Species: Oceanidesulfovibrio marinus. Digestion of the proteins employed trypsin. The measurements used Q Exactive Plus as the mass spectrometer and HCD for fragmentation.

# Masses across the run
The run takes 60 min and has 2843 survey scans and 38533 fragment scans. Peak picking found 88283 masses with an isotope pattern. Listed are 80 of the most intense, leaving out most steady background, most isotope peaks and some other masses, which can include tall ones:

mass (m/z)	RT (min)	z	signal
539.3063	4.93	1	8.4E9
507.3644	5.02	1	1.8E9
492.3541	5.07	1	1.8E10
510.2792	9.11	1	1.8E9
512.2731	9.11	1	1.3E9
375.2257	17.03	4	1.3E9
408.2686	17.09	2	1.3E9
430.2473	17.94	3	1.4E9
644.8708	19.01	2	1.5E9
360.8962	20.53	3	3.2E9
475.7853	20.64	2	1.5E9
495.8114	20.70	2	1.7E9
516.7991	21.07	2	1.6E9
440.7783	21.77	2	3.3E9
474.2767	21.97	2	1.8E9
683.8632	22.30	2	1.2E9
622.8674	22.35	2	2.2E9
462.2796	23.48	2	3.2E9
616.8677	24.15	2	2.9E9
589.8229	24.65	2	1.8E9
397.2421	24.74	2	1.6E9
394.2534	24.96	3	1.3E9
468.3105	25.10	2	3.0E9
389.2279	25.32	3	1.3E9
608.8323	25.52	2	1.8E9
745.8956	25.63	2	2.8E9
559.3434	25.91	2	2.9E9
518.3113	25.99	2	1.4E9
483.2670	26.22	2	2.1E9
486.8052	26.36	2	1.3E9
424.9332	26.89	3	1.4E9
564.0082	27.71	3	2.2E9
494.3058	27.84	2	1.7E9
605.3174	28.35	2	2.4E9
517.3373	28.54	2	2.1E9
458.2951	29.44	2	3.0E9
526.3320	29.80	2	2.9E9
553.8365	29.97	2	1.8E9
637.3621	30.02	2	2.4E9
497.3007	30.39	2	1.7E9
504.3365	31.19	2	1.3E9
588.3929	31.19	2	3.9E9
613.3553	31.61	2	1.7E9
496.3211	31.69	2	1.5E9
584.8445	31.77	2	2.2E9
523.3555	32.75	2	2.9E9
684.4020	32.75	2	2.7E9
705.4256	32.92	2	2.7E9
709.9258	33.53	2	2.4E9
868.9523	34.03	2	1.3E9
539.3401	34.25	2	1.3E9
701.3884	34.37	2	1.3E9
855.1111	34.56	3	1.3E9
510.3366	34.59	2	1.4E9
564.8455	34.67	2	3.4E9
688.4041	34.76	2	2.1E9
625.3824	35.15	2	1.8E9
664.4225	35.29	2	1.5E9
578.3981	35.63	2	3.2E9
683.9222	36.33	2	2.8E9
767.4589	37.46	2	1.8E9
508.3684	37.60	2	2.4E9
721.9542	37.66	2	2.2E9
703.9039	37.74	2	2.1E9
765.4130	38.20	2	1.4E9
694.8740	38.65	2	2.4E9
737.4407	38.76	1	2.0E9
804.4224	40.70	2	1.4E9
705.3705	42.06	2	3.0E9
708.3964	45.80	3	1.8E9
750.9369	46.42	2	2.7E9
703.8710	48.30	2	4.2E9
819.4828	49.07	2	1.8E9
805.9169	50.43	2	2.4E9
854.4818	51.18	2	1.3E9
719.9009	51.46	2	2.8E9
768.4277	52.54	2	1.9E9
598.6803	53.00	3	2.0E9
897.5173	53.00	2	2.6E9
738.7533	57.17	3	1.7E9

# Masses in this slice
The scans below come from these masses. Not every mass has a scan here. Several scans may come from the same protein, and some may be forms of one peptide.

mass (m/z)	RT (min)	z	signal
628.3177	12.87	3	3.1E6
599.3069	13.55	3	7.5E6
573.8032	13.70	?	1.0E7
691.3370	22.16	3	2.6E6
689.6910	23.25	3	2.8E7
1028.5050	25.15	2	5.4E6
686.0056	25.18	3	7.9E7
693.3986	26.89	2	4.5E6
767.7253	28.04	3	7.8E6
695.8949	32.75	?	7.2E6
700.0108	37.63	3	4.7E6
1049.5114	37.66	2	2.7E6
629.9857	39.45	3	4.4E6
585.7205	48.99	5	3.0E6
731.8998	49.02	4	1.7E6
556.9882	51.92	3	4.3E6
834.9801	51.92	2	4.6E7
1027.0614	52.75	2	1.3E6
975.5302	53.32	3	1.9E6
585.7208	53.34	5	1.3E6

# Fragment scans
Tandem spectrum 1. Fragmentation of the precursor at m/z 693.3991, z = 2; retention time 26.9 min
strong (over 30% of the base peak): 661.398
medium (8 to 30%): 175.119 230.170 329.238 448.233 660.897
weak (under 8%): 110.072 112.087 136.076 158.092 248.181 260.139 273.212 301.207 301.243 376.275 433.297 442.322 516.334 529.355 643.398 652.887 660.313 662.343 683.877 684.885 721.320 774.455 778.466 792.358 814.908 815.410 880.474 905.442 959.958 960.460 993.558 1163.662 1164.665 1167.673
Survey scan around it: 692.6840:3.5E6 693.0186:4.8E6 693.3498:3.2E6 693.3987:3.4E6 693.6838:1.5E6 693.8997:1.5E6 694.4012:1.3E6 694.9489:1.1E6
Putative peptide: [TMT6plex]-VLSNYM[Oxidation]GK[TMT6plex]
Match confidence: fairly confident
Source protein: Lysophospholipid acyltransferase family protein (E8L03_09035, A0ABX6NH81)
Annotation: 376.275 is y1+, 433.297 is y2+, 329.238 is b1+, 442.322 is b2+, 529.355 is b3+, 643.398 is b4+, 516.334 is y3-CH4SO+, 880.474 is y6-CH4SO+, 993.558 is y7-CH4SO+, 301.243 is a1+, 661.398 is p-CH4SO++, 684.885 is p-NH3++, 136.076 is Imm-Y, 230.170 is tag ion
Another precursor seems to contribute: [TMT6plex]-AMC[Carbamidomethyl]EAIVQQRPDIC[Carbamidomethyl]R, 3+, precursor 692.68. Ions: 175.119 is y1+, 448.233 is y3+, 660.313 is y5+, 721.320 is b4+, 792.358 is b5+, 905.442 is b6+

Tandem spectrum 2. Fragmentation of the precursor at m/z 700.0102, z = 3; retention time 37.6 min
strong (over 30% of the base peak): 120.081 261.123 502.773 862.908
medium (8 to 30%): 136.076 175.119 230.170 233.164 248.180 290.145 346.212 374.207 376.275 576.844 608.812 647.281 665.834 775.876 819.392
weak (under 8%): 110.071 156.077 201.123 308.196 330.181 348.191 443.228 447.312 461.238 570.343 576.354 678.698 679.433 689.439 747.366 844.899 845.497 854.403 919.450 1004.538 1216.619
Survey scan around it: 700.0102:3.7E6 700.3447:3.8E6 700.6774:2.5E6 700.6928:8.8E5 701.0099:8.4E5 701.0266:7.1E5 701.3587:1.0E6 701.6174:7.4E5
Putative peptide: [Acetyl]-AFISSGYNPDK[TMT6plex]PMEDR
Match confidence: confident
Source protein: Dissimilatory-type sulfite reductase subunit beta (dsrB, A0A6P1ZKV4)
Annotation: 175.119 is y1+, 290.145 is y2+, 647.281 is y5+, 1004.538 is y6+, 502.773 is y6++, 1216.619 is y8+, 608.812 is y8++, 665.834 is y9++, 747.366 is y10++, 775.876 is y11++, 819.392 is y12++, 862.908 is y13++, 919.450 is y14++, 261.123 is b2+, 374.207 is b3+, 461.238 is b4+, 854.403 is y13-NH3++, 443.228 is b4-H2O+, 346.212 is a3+, 201.123 is internal IS, 330.181 is internal FIS-H2O, 348.191 is internal FIS, 570.343 is internal PDK[TMT6plex], 120.081 is Imm-F, 136.076 is Imm-Y, 230.170 is tag ion

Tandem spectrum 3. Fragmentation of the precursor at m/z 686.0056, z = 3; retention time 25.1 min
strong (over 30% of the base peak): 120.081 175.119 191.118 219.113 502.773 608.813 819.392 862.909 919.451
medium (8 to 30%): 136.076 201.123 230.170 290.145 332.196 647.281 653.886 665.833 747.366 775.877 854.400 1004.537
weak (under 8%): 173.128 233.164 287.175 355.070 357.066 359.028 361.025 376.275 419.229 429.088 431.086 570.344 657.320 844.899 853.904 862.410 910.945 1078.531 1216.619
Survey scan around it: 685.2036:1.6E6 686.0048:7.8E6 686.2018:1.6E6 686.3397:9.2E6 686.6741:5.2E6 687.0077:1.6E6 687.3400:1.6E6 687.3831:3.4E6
Against scan 2, the neutral mass is about 42.01 Da lighter. Recurring here: scan 2's y8+, y8++, y9++, y10++, y11++, y12++, y13++ and y14++. Shifted by that mass: scan 2's b2+ to 219.113, b3+ to 332.196, b4+ to 419.229.
Putative peptide: AFISSGYNPDK[TMT6plex]PMEDR
Match confidence: confident
Source protein: Dissimilatory-type sulfite reductase subunit beta (dsrB, A0A6P1ZKV4)
Annotation: 175.119 is y1+, 290.145 is y2+, 647.281 is y5+, 1004.537 is y6+, 502.773 is y6++, 1216.619 is y8+, 608.813 is y8++, 665.833 is y9++, 747.366 is y10++, 775.877 is y11++, 819.392 is y12++, 862.909 is y13++, 919.451 is y14++, 219.113 is b2+, 332.196 is b3+, 419.229 is b4+, 657.320 is y9-NH3++, 853.904 is y13-H2O++, 854.400 is y13-NH3++, 910.945 is y14-NH3++, 191.118 is a2+, 173.128 is internal IS-CO, 201.123 is internal IS, 570.344 is internal PDK[TMT6plex], 120.081 is Imm-F, 136.076 is Imm-Y, 230.170 is tag ion

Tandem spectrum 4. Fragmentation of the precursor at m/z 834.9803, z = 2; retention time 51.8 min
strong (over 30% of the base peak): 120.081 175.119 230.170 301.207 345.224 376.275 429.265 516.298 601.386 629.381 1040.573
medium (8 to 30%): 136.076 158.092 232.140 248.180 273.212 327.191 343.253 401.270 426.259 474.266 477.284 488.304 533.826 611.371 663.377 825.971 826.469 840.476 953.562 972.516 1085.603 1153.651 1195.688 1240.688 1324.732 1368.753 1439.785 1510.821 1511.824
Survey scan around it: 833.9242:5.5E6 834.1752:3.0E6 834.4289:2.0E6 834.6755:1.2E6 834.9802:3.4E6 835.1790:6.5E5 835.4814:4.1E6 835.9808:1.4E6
Putative peptide: [TMT6plex]-AQSIPNILEEIGR
Match confidence: confident
Source protein: Lysophospholipid acyltransferase family protein (E8L03_09035, A0ABX6NH81)
Annotation: 175.119 is y1+, 232.140 is y2+, 345.224 is y3+, 474.266 is y4+, 1040.573 is y9+, 1153.651 is y10+, 1240.688 is y11+, 1368.753 is y12+, 301.207 is b1+, 429.265 is b2+, 516.298 is b3+, 629.381 is b4+, 840.476 is b6+, 953.562 is b7+, 1195.688 is b9+, 1324.732 is b10+, 158.092 is y1-NH3+, 611.371 is b4-H2O+, 273.212 is a1+, 401.270 is a2+, 488.304 is a3+, 601.386 is a4+, 825.971 is p-H2O++, 826.469 is p-NH3++, 230.170 is tag ion

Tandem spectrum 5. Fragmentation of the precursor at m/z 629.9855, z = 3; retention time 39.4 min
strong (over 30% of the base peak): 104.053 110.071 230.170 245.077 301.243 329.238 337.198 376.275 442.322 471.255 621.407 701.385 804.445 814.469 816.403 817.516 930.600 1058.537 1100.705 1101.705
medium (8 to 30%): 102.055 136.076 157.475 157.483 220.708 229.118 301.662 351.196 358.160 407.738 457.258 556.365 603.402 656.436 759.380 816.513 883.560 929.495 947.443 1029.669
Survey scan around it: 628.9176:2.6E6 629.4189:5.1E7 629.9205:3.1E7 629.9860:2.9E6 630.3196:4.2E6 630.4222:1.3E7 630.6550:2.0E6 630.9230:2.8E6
Putative peptide: [TMT6plex]-QALFDHMGPGLEMGR
Match confidence: fairly confident
Source protein: Lysophospholipid acyltransferase family protein (E8L03_09035, A0ABX6NH81)
Annotation: 759.380 is y7+, 816.403 is y8+, 947.443 is y9+, 804.445 is b5+, 471.255 is b6++, 102.055 is Imm-E, 104.053 is Imm-M, 110.071 is Imm-H, 230.170 is tag ion

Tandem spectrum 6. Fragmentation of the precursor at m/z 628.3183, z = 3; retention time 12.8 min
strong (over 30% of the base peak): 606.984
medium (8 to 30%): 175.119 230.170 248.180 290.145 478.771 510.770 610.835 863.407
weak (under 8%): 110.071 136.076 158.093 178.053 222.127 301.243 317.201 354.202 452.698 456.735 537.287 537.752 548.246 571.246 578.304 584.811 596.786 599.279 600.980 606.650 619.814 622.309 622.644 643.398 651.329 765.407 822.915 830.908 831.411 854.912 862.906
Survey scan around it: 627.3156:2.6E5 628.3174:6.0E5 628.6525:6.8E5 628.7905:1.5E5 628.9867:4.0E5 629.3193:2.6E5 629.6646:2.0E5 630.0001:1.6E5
Putative peptide: [TMT6plex]-SGYNPDK[TMT6plex]PM[Oxidation]EDR
Match confidence: confident
Source protein: Dissimilatory-type sulfite reductase subunit beta (dsrB, A0A6P1ZKV4)
Annotation: 175.119 is y1+, 290.145 is y2+, 510.770 is y6++, 317.201 is b1+, 537.287 is b3+, 651.329 is b4+, 863.407 is b6+, 610.835 is b7++, 854.912 is b11++, 158.093 is y1-NH3+, 599.279 is y5-CH4SO+, 478.771 is y6-CH4SO++, 606.984 is p-CH4SO+++, 622.309 is p-H2O+++, 622.644 is p-NH3+++, 136.076 is Imm-Y, 230.170 is tag ion

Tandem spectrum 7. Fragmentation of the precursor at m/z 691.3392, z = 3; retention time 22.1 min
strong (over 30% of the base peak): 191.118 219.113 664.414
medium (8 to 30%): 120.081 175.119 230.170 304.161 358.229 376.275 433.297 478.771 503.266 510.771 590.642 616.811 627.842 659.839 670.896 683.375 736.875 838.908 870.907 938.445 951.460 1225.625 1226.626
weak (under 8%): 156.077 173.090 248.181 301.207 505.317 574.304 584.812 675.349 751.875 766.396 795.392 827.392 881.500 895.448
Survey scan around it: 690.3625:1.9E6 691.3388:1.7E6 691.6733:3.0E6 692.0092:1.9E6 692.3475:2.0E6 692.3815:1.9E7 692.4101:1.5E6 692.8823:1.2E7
Against scan 3, this peptide measures about 16.00 Da heavier. Recurring here: scan 3's b2+ and y1+. Moved by the same mass, divided by the ion's charge: that scan's y6++ to 510.771, y8++ to 616.811, y12++ to 827.392, y13++ to 870.907.
Putative peptide: AFISSGYNPDK[TMT6plex]PM[Oxidation]EDR
Match confidence: fairly confident
Source protein: Dissimilatory-type sulfite reductase subunit beta (dsrB, A0A6P1ZKV4)
Annotation: 175.119 is y1+, 510.771 is y6++, 616.811 is y8++, 827.392 is y12++, 870.907 is y13++, 219.113 is b2+, 478.771 is y6-CH4SO++, 584.812 is y8-CH4SO++, 795.392 is y12-CH4SO++, 838.908 is y13-CH4SO++, 191.118 is a2+, 120.081 is Imm-F, 230.170 is tag ion

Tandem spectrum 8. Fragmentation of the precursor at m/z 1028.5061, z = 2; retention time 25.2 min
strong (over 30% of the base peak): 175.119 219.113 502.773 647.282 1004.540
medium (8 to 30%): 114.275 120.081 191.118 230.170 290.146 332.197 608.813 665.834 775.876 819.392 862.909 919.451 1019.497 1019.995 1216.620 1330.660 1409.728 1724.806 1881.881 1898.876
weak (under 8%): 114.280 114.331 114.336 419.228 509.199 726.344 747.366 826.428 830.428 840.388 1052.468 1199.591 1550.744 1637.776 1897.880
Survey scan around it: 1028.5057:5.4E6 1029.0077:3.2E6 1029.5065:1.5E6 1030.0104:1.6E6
The same neutral mass as scan 3, in a different charge state and at about the same time. The peaks in common include scan 3's y8+, y8++, y9++, y10++, y11++, y12++, y13++ and y14++.
Putative peptide: AFISSGYNPDK[TMT6plex]PMEDR
Match confidence: confident
Source protein: Dissimilatory-type sulfite reductase subunit beta (dsrB, A0A6P1ZKV4)
Annotation: 175.119 is y1+, 290.146 is y2+, 647.282 is y5+, 1004.540 is y6+, 1216.620 is y8+, 608.813 is y8++, 1330.660 is y9+, 665.834 is y9++, 747.366 is y10++, 1550.744 is y11+, 775.876 is y11++, 1637.776 is y12+, 819.392 is y12++, 1724.806 is y13+, 862.909 is y13++, 919.451 is y14++, 219.113 is b2+, 332.197 is b3+, 419.228 is b4+, 726.344 is b7+, 840.388 is b8+, 1052.468 is b10+, 1409.728 is b11+, 1881.881 is b15+, 1199.591 is y8-NH3+, 191.118 is a2+, 1019.497 is p-H2O++, 1019.995 is p-NH3++, 120.081 is Imm-F, 230.170 is tag ion

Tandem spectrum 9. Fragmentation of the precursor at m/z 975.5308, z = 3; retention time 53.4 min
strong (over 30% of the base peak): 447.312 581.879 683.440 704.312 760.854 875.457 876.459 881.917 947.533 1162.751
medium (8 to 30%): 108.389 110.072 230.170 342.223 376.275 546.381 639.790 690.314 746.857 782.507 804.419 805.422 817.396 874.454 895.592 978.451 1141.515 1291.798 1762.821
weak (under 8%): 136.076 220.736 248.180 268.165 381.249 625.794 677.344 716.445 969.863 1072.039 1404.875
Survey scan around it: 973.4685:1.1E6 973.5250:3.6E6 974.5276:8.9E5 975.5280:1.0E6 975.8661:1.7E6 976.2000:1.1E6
Putative peptide: [TMT6plex]-NFGEWDYHEILEPGILVHVAK[TMT6plex]
Match confidence: confident
Source protein: Dissimilatory-type sulfite reductase subunit beta (dsrB, A0A6P1ZKV4)
Annotation: 376.275 is y1+, 447.312 is y2+, 546.381 is y3+, 683.440 is y4+, 342.223 is y4++, 782.507 is y5+, 895.592 is y6+, 1162.751 is y9+, 581.879 is y9++, 1291.798 is y10+, 1404.875 is y11+, 677.344 is b4+, 978.451 is b6+, 1141.515 is b7+, 639.790 is b8++, 704.312 is b9++, 760.854 is b10++, 817.396 is b11++, 1762.821 is b12+, 881.917 is b12++, 1072.039 is b16++, 268.165 is internal PGI, 381.249 is internal PGIL, 110.072 is Imm-H, 136.076 is Imm-Y, 230.170 is tag ion

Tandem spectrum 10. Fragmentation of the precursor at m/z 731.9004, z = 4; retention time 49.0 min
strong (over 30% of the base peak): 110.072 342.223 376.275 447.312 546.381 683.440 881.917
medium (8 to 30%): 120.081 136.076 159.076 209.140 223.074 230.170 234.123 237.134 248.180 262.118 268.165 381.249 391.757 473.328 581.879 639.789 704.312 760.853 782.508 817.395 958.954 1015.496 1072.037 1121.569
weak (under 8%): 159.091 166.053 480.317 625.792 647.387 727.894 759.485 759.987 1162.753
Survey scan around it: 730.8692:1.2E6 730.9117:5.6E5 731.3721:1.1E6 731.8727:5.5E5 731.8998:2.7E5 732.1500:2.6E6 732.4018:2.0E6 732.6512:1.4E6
The same neutral mass as scan 9, in a different charge state, but 4 min earlier. Shared peaks include that scan's y1+, y2+, y3+, y4+, y4++, y5+, y9+ and y9++.
Putative peptide: [TMT6plex]-NFGEWDYHEILEPGILVHVAK[TMT6plex]
Match confidence: confident
Source protein: Dissimilatory-type sulfite reductase subunit beta (dsrB, A0A6P1ZKV4)
Annotation: 376.275 is y1+, 447.312 is y2+, 546.381 is y3+, 683.440 is y4+, 342.223 is y4++, 782.508 is y5+, 391.757 is y5++, 1162.753 is y9+, 581.879 is y9++, 759.485 is y12++, 639.789 is b8++, 704.312 is b9++, 760.853 is b10++, 817.395 is b11++, 881.917 is b12++, 958.954 is b14++, 1015.496 is b15++, 1072.037 is b16++, 1121.569 is b17++, 209.140 is internal VH-CO, 237.134 is internal VH, 268.165 is internal PGI, 381.249 is internal PGIL, 480.317 is internal PGILV, 110.072 is Imm-H, 120.081 is Imm-F, 136.076 is Imm-Y, 159.091 is Imm-W, 230.170 is tag ion, 759.987 is y12++ isotope

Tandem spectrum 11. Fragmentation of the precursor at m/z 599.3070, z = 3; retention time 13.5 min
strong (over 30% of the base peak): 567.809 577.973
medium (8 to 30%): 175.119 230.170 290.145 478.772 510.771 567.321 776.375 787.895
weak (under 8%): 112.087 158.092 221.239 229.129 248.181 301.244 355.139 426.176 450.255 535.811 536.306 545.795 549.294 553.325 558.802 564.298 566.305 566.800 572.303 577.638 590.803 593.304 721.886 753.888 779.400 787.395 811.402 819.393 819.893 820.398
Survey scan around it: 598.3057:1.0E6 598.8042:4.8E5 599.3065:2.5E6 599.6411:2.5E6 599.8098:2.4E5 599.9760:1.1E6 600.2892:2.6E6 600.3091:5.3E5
Against scan 6, the neutral mass is about 87.03 Da lighter. Shared peaks include scan 6's y1+, y2+ and y6++. Moved by the same mass, divided by the ion's charge: that scan's b3+ to 450.255 (b2+ here), b4+ to 564.298 (b3+ here), b6+ to 776.375 (b5+ here), b7++ to 567.321 (b6++ here), b11++ to 811.402 (b10++ here).
Putative peptide: [TMT6plex]-GYNPDK[TMT6plex]PM[Oxidation]EDR
Match confidence: confident
Source protein: Dissimilatory-type sulfite reductase subunit beta (dsrB, A0A6P1ZKV4)
Annotation: 175.119 is y1+, 290.145 is y2+, 510.771 is y6++, 450.255 is b2+, 564.298 is b3+, 776.375 is b5+, 567.321 is b6++, 753.888 is b9++, 811.402 is b10++, 158.092 is y1-NH3+, 478.772 is y6-CH4SO++, 536.306 is a3+, 577.973 is p-CH4SO+++, 593.304 is p-H2O+++, 112.087 is Imm-R-NH3, 230.170 is tag ion

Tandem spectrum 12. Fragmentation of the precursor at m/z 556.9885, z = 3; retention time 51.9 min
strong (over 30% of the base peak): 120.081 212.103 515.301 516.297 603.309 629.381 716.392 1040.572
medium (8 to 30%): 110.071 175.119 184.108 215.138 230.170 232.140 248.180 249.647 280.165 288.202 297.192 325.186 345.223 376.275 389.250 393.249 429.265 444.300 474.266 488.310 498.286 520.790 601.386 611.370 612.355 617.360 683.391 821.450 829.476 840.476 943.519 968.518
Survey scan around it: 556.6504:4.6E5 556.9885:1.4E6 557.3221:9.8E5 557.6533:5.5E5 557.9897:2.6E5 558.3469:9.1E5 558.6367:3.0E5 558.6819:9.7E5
The same neutral mass as scan 4, at another charge and at about the same time. Recurring here: scan 4's b3+, b4+, b6+, y1+, y2+, y3+, y4+ and y9+.
Putative peptide: [TMT6plex]-AQSIPNILEEIGR
Match confidence: confident
Source protein: Lysophospholipid acyltransferase family protein (E8L03_09035, A0ABX6NH81)
Annotation: 175.119 is y1+, 232.140 is y2+, 345.223 is y3+, 474.266 is y4+, 603.309 is y5+, 716.392 is y6+, 829.476 is y7+, 943.519 is y8+, 1040.572 is y9+, 520.790 is y9++, 429.265 is b2+, 516.297 is b3+, 629.381 is b4+, 840.476 is b6+, 498.286 is b3-H2O+, 611.370 is b4-H2O+, 612.355 is b4-NH3+, 601.386 is a4+, 184.108 is internal PN-CO, 212.103 is internal PN, 325.186 is internal IPN, 230.170 is tag ion

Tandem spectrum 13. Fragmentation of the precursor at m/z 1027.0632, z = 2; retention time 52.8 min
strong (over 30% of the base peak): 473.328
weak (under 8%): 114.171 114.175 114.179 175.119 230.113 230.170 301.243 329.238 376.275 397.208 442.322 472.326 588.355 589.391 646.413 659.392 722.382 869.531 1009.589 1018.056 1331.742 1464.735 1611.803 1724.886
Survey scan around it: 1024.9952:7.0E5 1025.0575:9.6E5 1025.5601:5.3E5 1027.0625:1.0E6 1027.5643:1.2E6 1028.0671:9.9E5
Putative peptide: [TMT6plex]-VLFGPVSISSDYSPISR
Match confidence: fairly confident
Source protein: Lysophospholipid acyltransferase family protein (E8L03_09035, A0ABX6NH81)
Annotation: 175.119 is y1+, 722.382 is y6+, 1464.735 is y14+, 1611.803 is y15+, 1724.886 is y16+, 329.238 is b1+, 442.322 is b2+, 589.391 is b3+, 646.413 is b4+, 1331.742 is b11+, 301.243 is a1+, 1018.056 is p-H2O++, 230.170 is tag ion

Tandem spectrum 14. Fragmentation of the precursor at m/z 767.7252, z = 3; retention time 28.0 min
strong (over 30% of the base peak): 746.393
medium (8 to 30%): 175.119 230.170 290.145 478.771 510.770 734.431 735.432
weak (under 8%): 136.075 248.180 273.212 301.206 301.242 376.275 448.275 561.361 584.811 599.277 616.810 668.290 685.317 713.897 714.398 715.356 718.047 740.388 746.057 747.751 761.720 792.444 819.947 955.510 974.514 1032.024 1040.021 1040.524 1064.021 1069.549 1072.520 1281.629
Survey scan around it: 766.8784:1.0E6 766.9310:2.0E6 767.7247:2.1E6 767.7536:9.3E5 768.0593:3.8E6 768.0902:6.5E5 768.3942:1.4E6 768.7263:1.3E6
Compared with scan 7, the neutral mass is about 229.16 Da heavier. Recurring here: scan 7's y1+, y6++ and y8++. Moved by the same mass: scan 7's b2+ to 448.275.
Putative peptide: [TMT6plex]-AFISSGYNPDK[TMT6plex]PM[Oxidation]EDR
Match confidence: confident
Source protein: Dissimilatory-type sulfite reductase subunit beta (dsrB, A0A6P1ZKV4)
Annotation: 175.119 is y1+, 290.145 is y2+, 510.770 is y6++, 616.810 is y8++, 301.206 is b1+, 448.275 is b2+, 561.361 is b3+, 792.444 is b6+, 955.510 is b7+, 1069.549 is b8+, 1281.629 is b10+, 819.947 is b11++, 1064.021 is b15++, 599.277 is y5-CH4SO+, 478.771 is y6-CH4SO++, 584.811 is y8-CH4SO++, 273.212 is a1+, 746.393 is p-CH4SO+++, 761.720 is p-H2O+++, 136.075 is Imm-Y, 230.170 is tag ion

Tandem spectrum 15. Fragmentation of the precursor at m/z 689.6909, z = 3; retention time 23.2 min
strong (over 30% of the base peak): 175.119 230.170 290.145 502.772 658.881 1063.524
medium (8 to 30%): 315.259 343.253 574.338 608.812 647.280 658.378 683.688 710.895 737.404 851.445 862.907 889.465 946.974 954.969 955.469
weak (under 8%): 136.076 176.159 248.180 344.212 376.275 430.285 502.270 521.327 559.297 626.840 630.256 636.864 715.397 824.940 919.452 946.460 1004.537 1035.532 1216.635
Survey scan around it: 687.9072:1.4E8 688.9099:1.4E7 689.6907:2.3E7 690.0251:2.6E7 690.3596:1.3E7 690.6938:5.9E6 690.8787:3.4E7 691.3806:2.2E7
Against scan 8, this peptide measures about 11.05 Da heavier. The peaks in common include that scan's y1+, y2+, y5+, y6+, y8++ and y13++. Moved by the same mass: scan 8's b3+ to 343.253 (b1+ here), b4+ to 430.285 (b2+ here), b7+ to 737.404 (b5+ here), b8+ to 851.445 (b6+ here), b10+ to 1063.524 (b8+ here).
Putative peptide: [TMT6plex]-ISSGYNPDK[TMT6plex]PMEDR
Match confidence: confident
Source protein: Dissimilatory-type sulfite reductase subunit beta (dsrB, A0A6P1ZKV4)
Annotation: 175.119 is y1+, 290.145 is y2+, 647.280 is y5+, 1004.537 is y6+, 502.772 is y6++, 608.812 is y8++, 862.907 is y13++, 343.253 is b1+, 430.285 is b2+, 574.338 is b4+, 737.404 is b5+, 851.445 is b6+, 1063.524 is b8+, 710.895 is b9++, 824.940 is b11++, 889.465 is b12++, 946.974 is b13++, 630.256 is y5-NH3+, 315.259 is a1+, 1035.532 is a8+, 683.688 is p-H2O+++, 715.397 is internal K[TMT6plex]PME, 136.076 is Imm-Y, 230.170 is tag ion

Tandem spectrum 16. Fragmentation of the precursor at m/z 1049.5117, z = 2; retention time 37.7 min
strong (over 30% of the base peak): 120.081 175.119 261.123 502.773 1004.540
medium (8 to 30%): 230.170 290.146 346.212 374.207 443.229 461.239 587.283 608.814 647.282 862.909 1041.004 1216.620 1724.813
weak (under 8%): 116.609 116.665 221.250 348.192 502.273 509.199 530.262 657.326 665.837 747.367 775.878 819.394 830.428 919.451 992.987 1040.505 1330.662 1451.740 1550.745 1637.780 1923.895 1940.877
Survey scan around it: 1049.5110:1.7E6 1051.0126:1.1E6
Same neutral mass as scan 2, in a different charge state and at about the same time. Shared peaks include scan 2's y8+, y8++, y9++, y10++, y11++, y12++, y13++ and y14++.
Putative peptide: [Acetyl]-AFISSGYNPDK[TMT6plex]PMEDR
Match confidence: confident
Source protein: Dissimilatory-type sulfite reductase subunit beta (dsrB, A0A6P1ZKV4)
Annotation: 175.119 is y1+, 290.146 is y2+, 647.282 is y5+, 1004.540 is y6+, 1216.620 is y8+, 608.814 is y8++, 1330.662 is y9+, 665.837 is y9++, 747.367 is y10++, 1550.745 is y11+, 775.878 is y11++, 1637.780 is y12+, 819.394 is y12++, 1724.813 is y13+, 862.909 is y13++, 919.451 is y14++, 992.987 is y15++, 261.123 is b2+, 374.207 is b3+, 461.239 is b4+, 1451.740 is b11+, 1923.895 is b15+, 657.326 is y9-NH3++, 443.229 is b4-H2O+, 530.262 is b5-H2O+, 587.283 is b6-H2O+, 346.212 is a3+, 1040.505 is p-H2O++, 1041.004 is p-NH3++, 348.192 is internal FIS, 120.081 is Imm-F, 230.170 is tag ion

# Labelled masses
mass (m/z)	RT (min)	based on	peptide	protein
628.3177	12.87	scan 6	[TMT6plex]-SGYNPDK[TMT6plex]PM[Oxidation]EDR	dsrB
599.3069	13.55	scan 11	[TMT6plex]-GYNPDK[TMT6plex]PM[Oxidation]EDR	dsrB
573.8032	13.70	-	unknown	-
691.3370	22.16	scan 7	AFISSGYNPDK[TMT6plex]PM[Oxidation]EDR	dsrB
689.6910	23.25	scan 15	[TMT6plex]-ISSGYNPDK[TMT6plex]PMEDR	dsrB
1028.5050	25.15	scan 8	AFISSGYNPDK[TMT6plex]PMEDR	dsrB
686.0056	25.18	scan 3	AFISSGYNPDK[TMT6plex]PMEDR	dsrB
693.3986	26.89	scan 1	[TMT6plex]-VLSNYM[Oxidation]GK[TMT6plex]	Lysophospholipid acyltransferase family protein (A0ABX6NH81)
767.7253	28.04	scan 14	[TMT6plex]-AFISSGYNPDK[TMT6plex]PM[Oxidation]EDR	dsrB
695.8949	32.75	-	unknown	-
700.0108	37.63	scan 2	[Acetyl]-AFISSGYNPDK[TMT6plex]PMEDR	dsrB
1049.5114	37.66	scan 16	[Acetyl]-AFISSGYNPDK[TMT6plex]PMEDR	dsrB
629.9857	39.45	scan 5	[TMT6plex]-QALFDHMGPGLEMGR	Lysophospholipid acyltransferase family protein (A0ABX6NH81)
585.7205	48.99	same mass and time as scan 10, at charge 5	[TMT6plex]-NFGEWDYHEILEPGILVHVAK[TMT6plex]	dsrB
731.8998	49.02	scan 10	[TMT6plex]-NFGEWDYHEILEPGILVHVAK[TMT6plex]	dsrB
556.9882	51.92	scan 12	[TMT6plex]-AQSIPNILEEIGR	Lysophospholipid acyltransferase family protein (A0ABX6NH81)
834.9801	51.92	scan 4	[TMT6plex]-AQSIPNILEEIGR	Lysophospholipid acyltransferase family protein (A0ABX6NH81)
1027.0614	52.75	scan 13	[TMT6plex]-VLFGPVSISSDYSPISR	Lysophospholipid acyltransferase family protein (A0ABX6NH81)
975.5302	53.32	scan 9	[TMT6plex]-NFGEWDYHEILEPGILVHVAK[TMT6plex]	dsrB
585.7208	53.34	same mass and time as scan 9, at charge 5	[TMT6plex]-NFGEWDYHEILEPGILVHVAK[TMT6plex]	dsrB

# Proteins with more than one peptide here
- Scans 1, 4, 5, 12 and 13: 4 peptides of Lysophospholipid acyltransferase family protein (E8L03_09035, A0ABX6NH81). These scans cover residues 347-359, 429-443, 476-492 and 597-604 of its 623 residues.
- Scans 2, 3, 6, 7, 8, 9, 10, 11, 14, 15 and 16: 5 peptides of Dissimilatory-type sulfite reductase subunit beta (dsrB, A0A6P1ZKV4). These scans cover residues 2-17 and 37-57 of its 386 residues.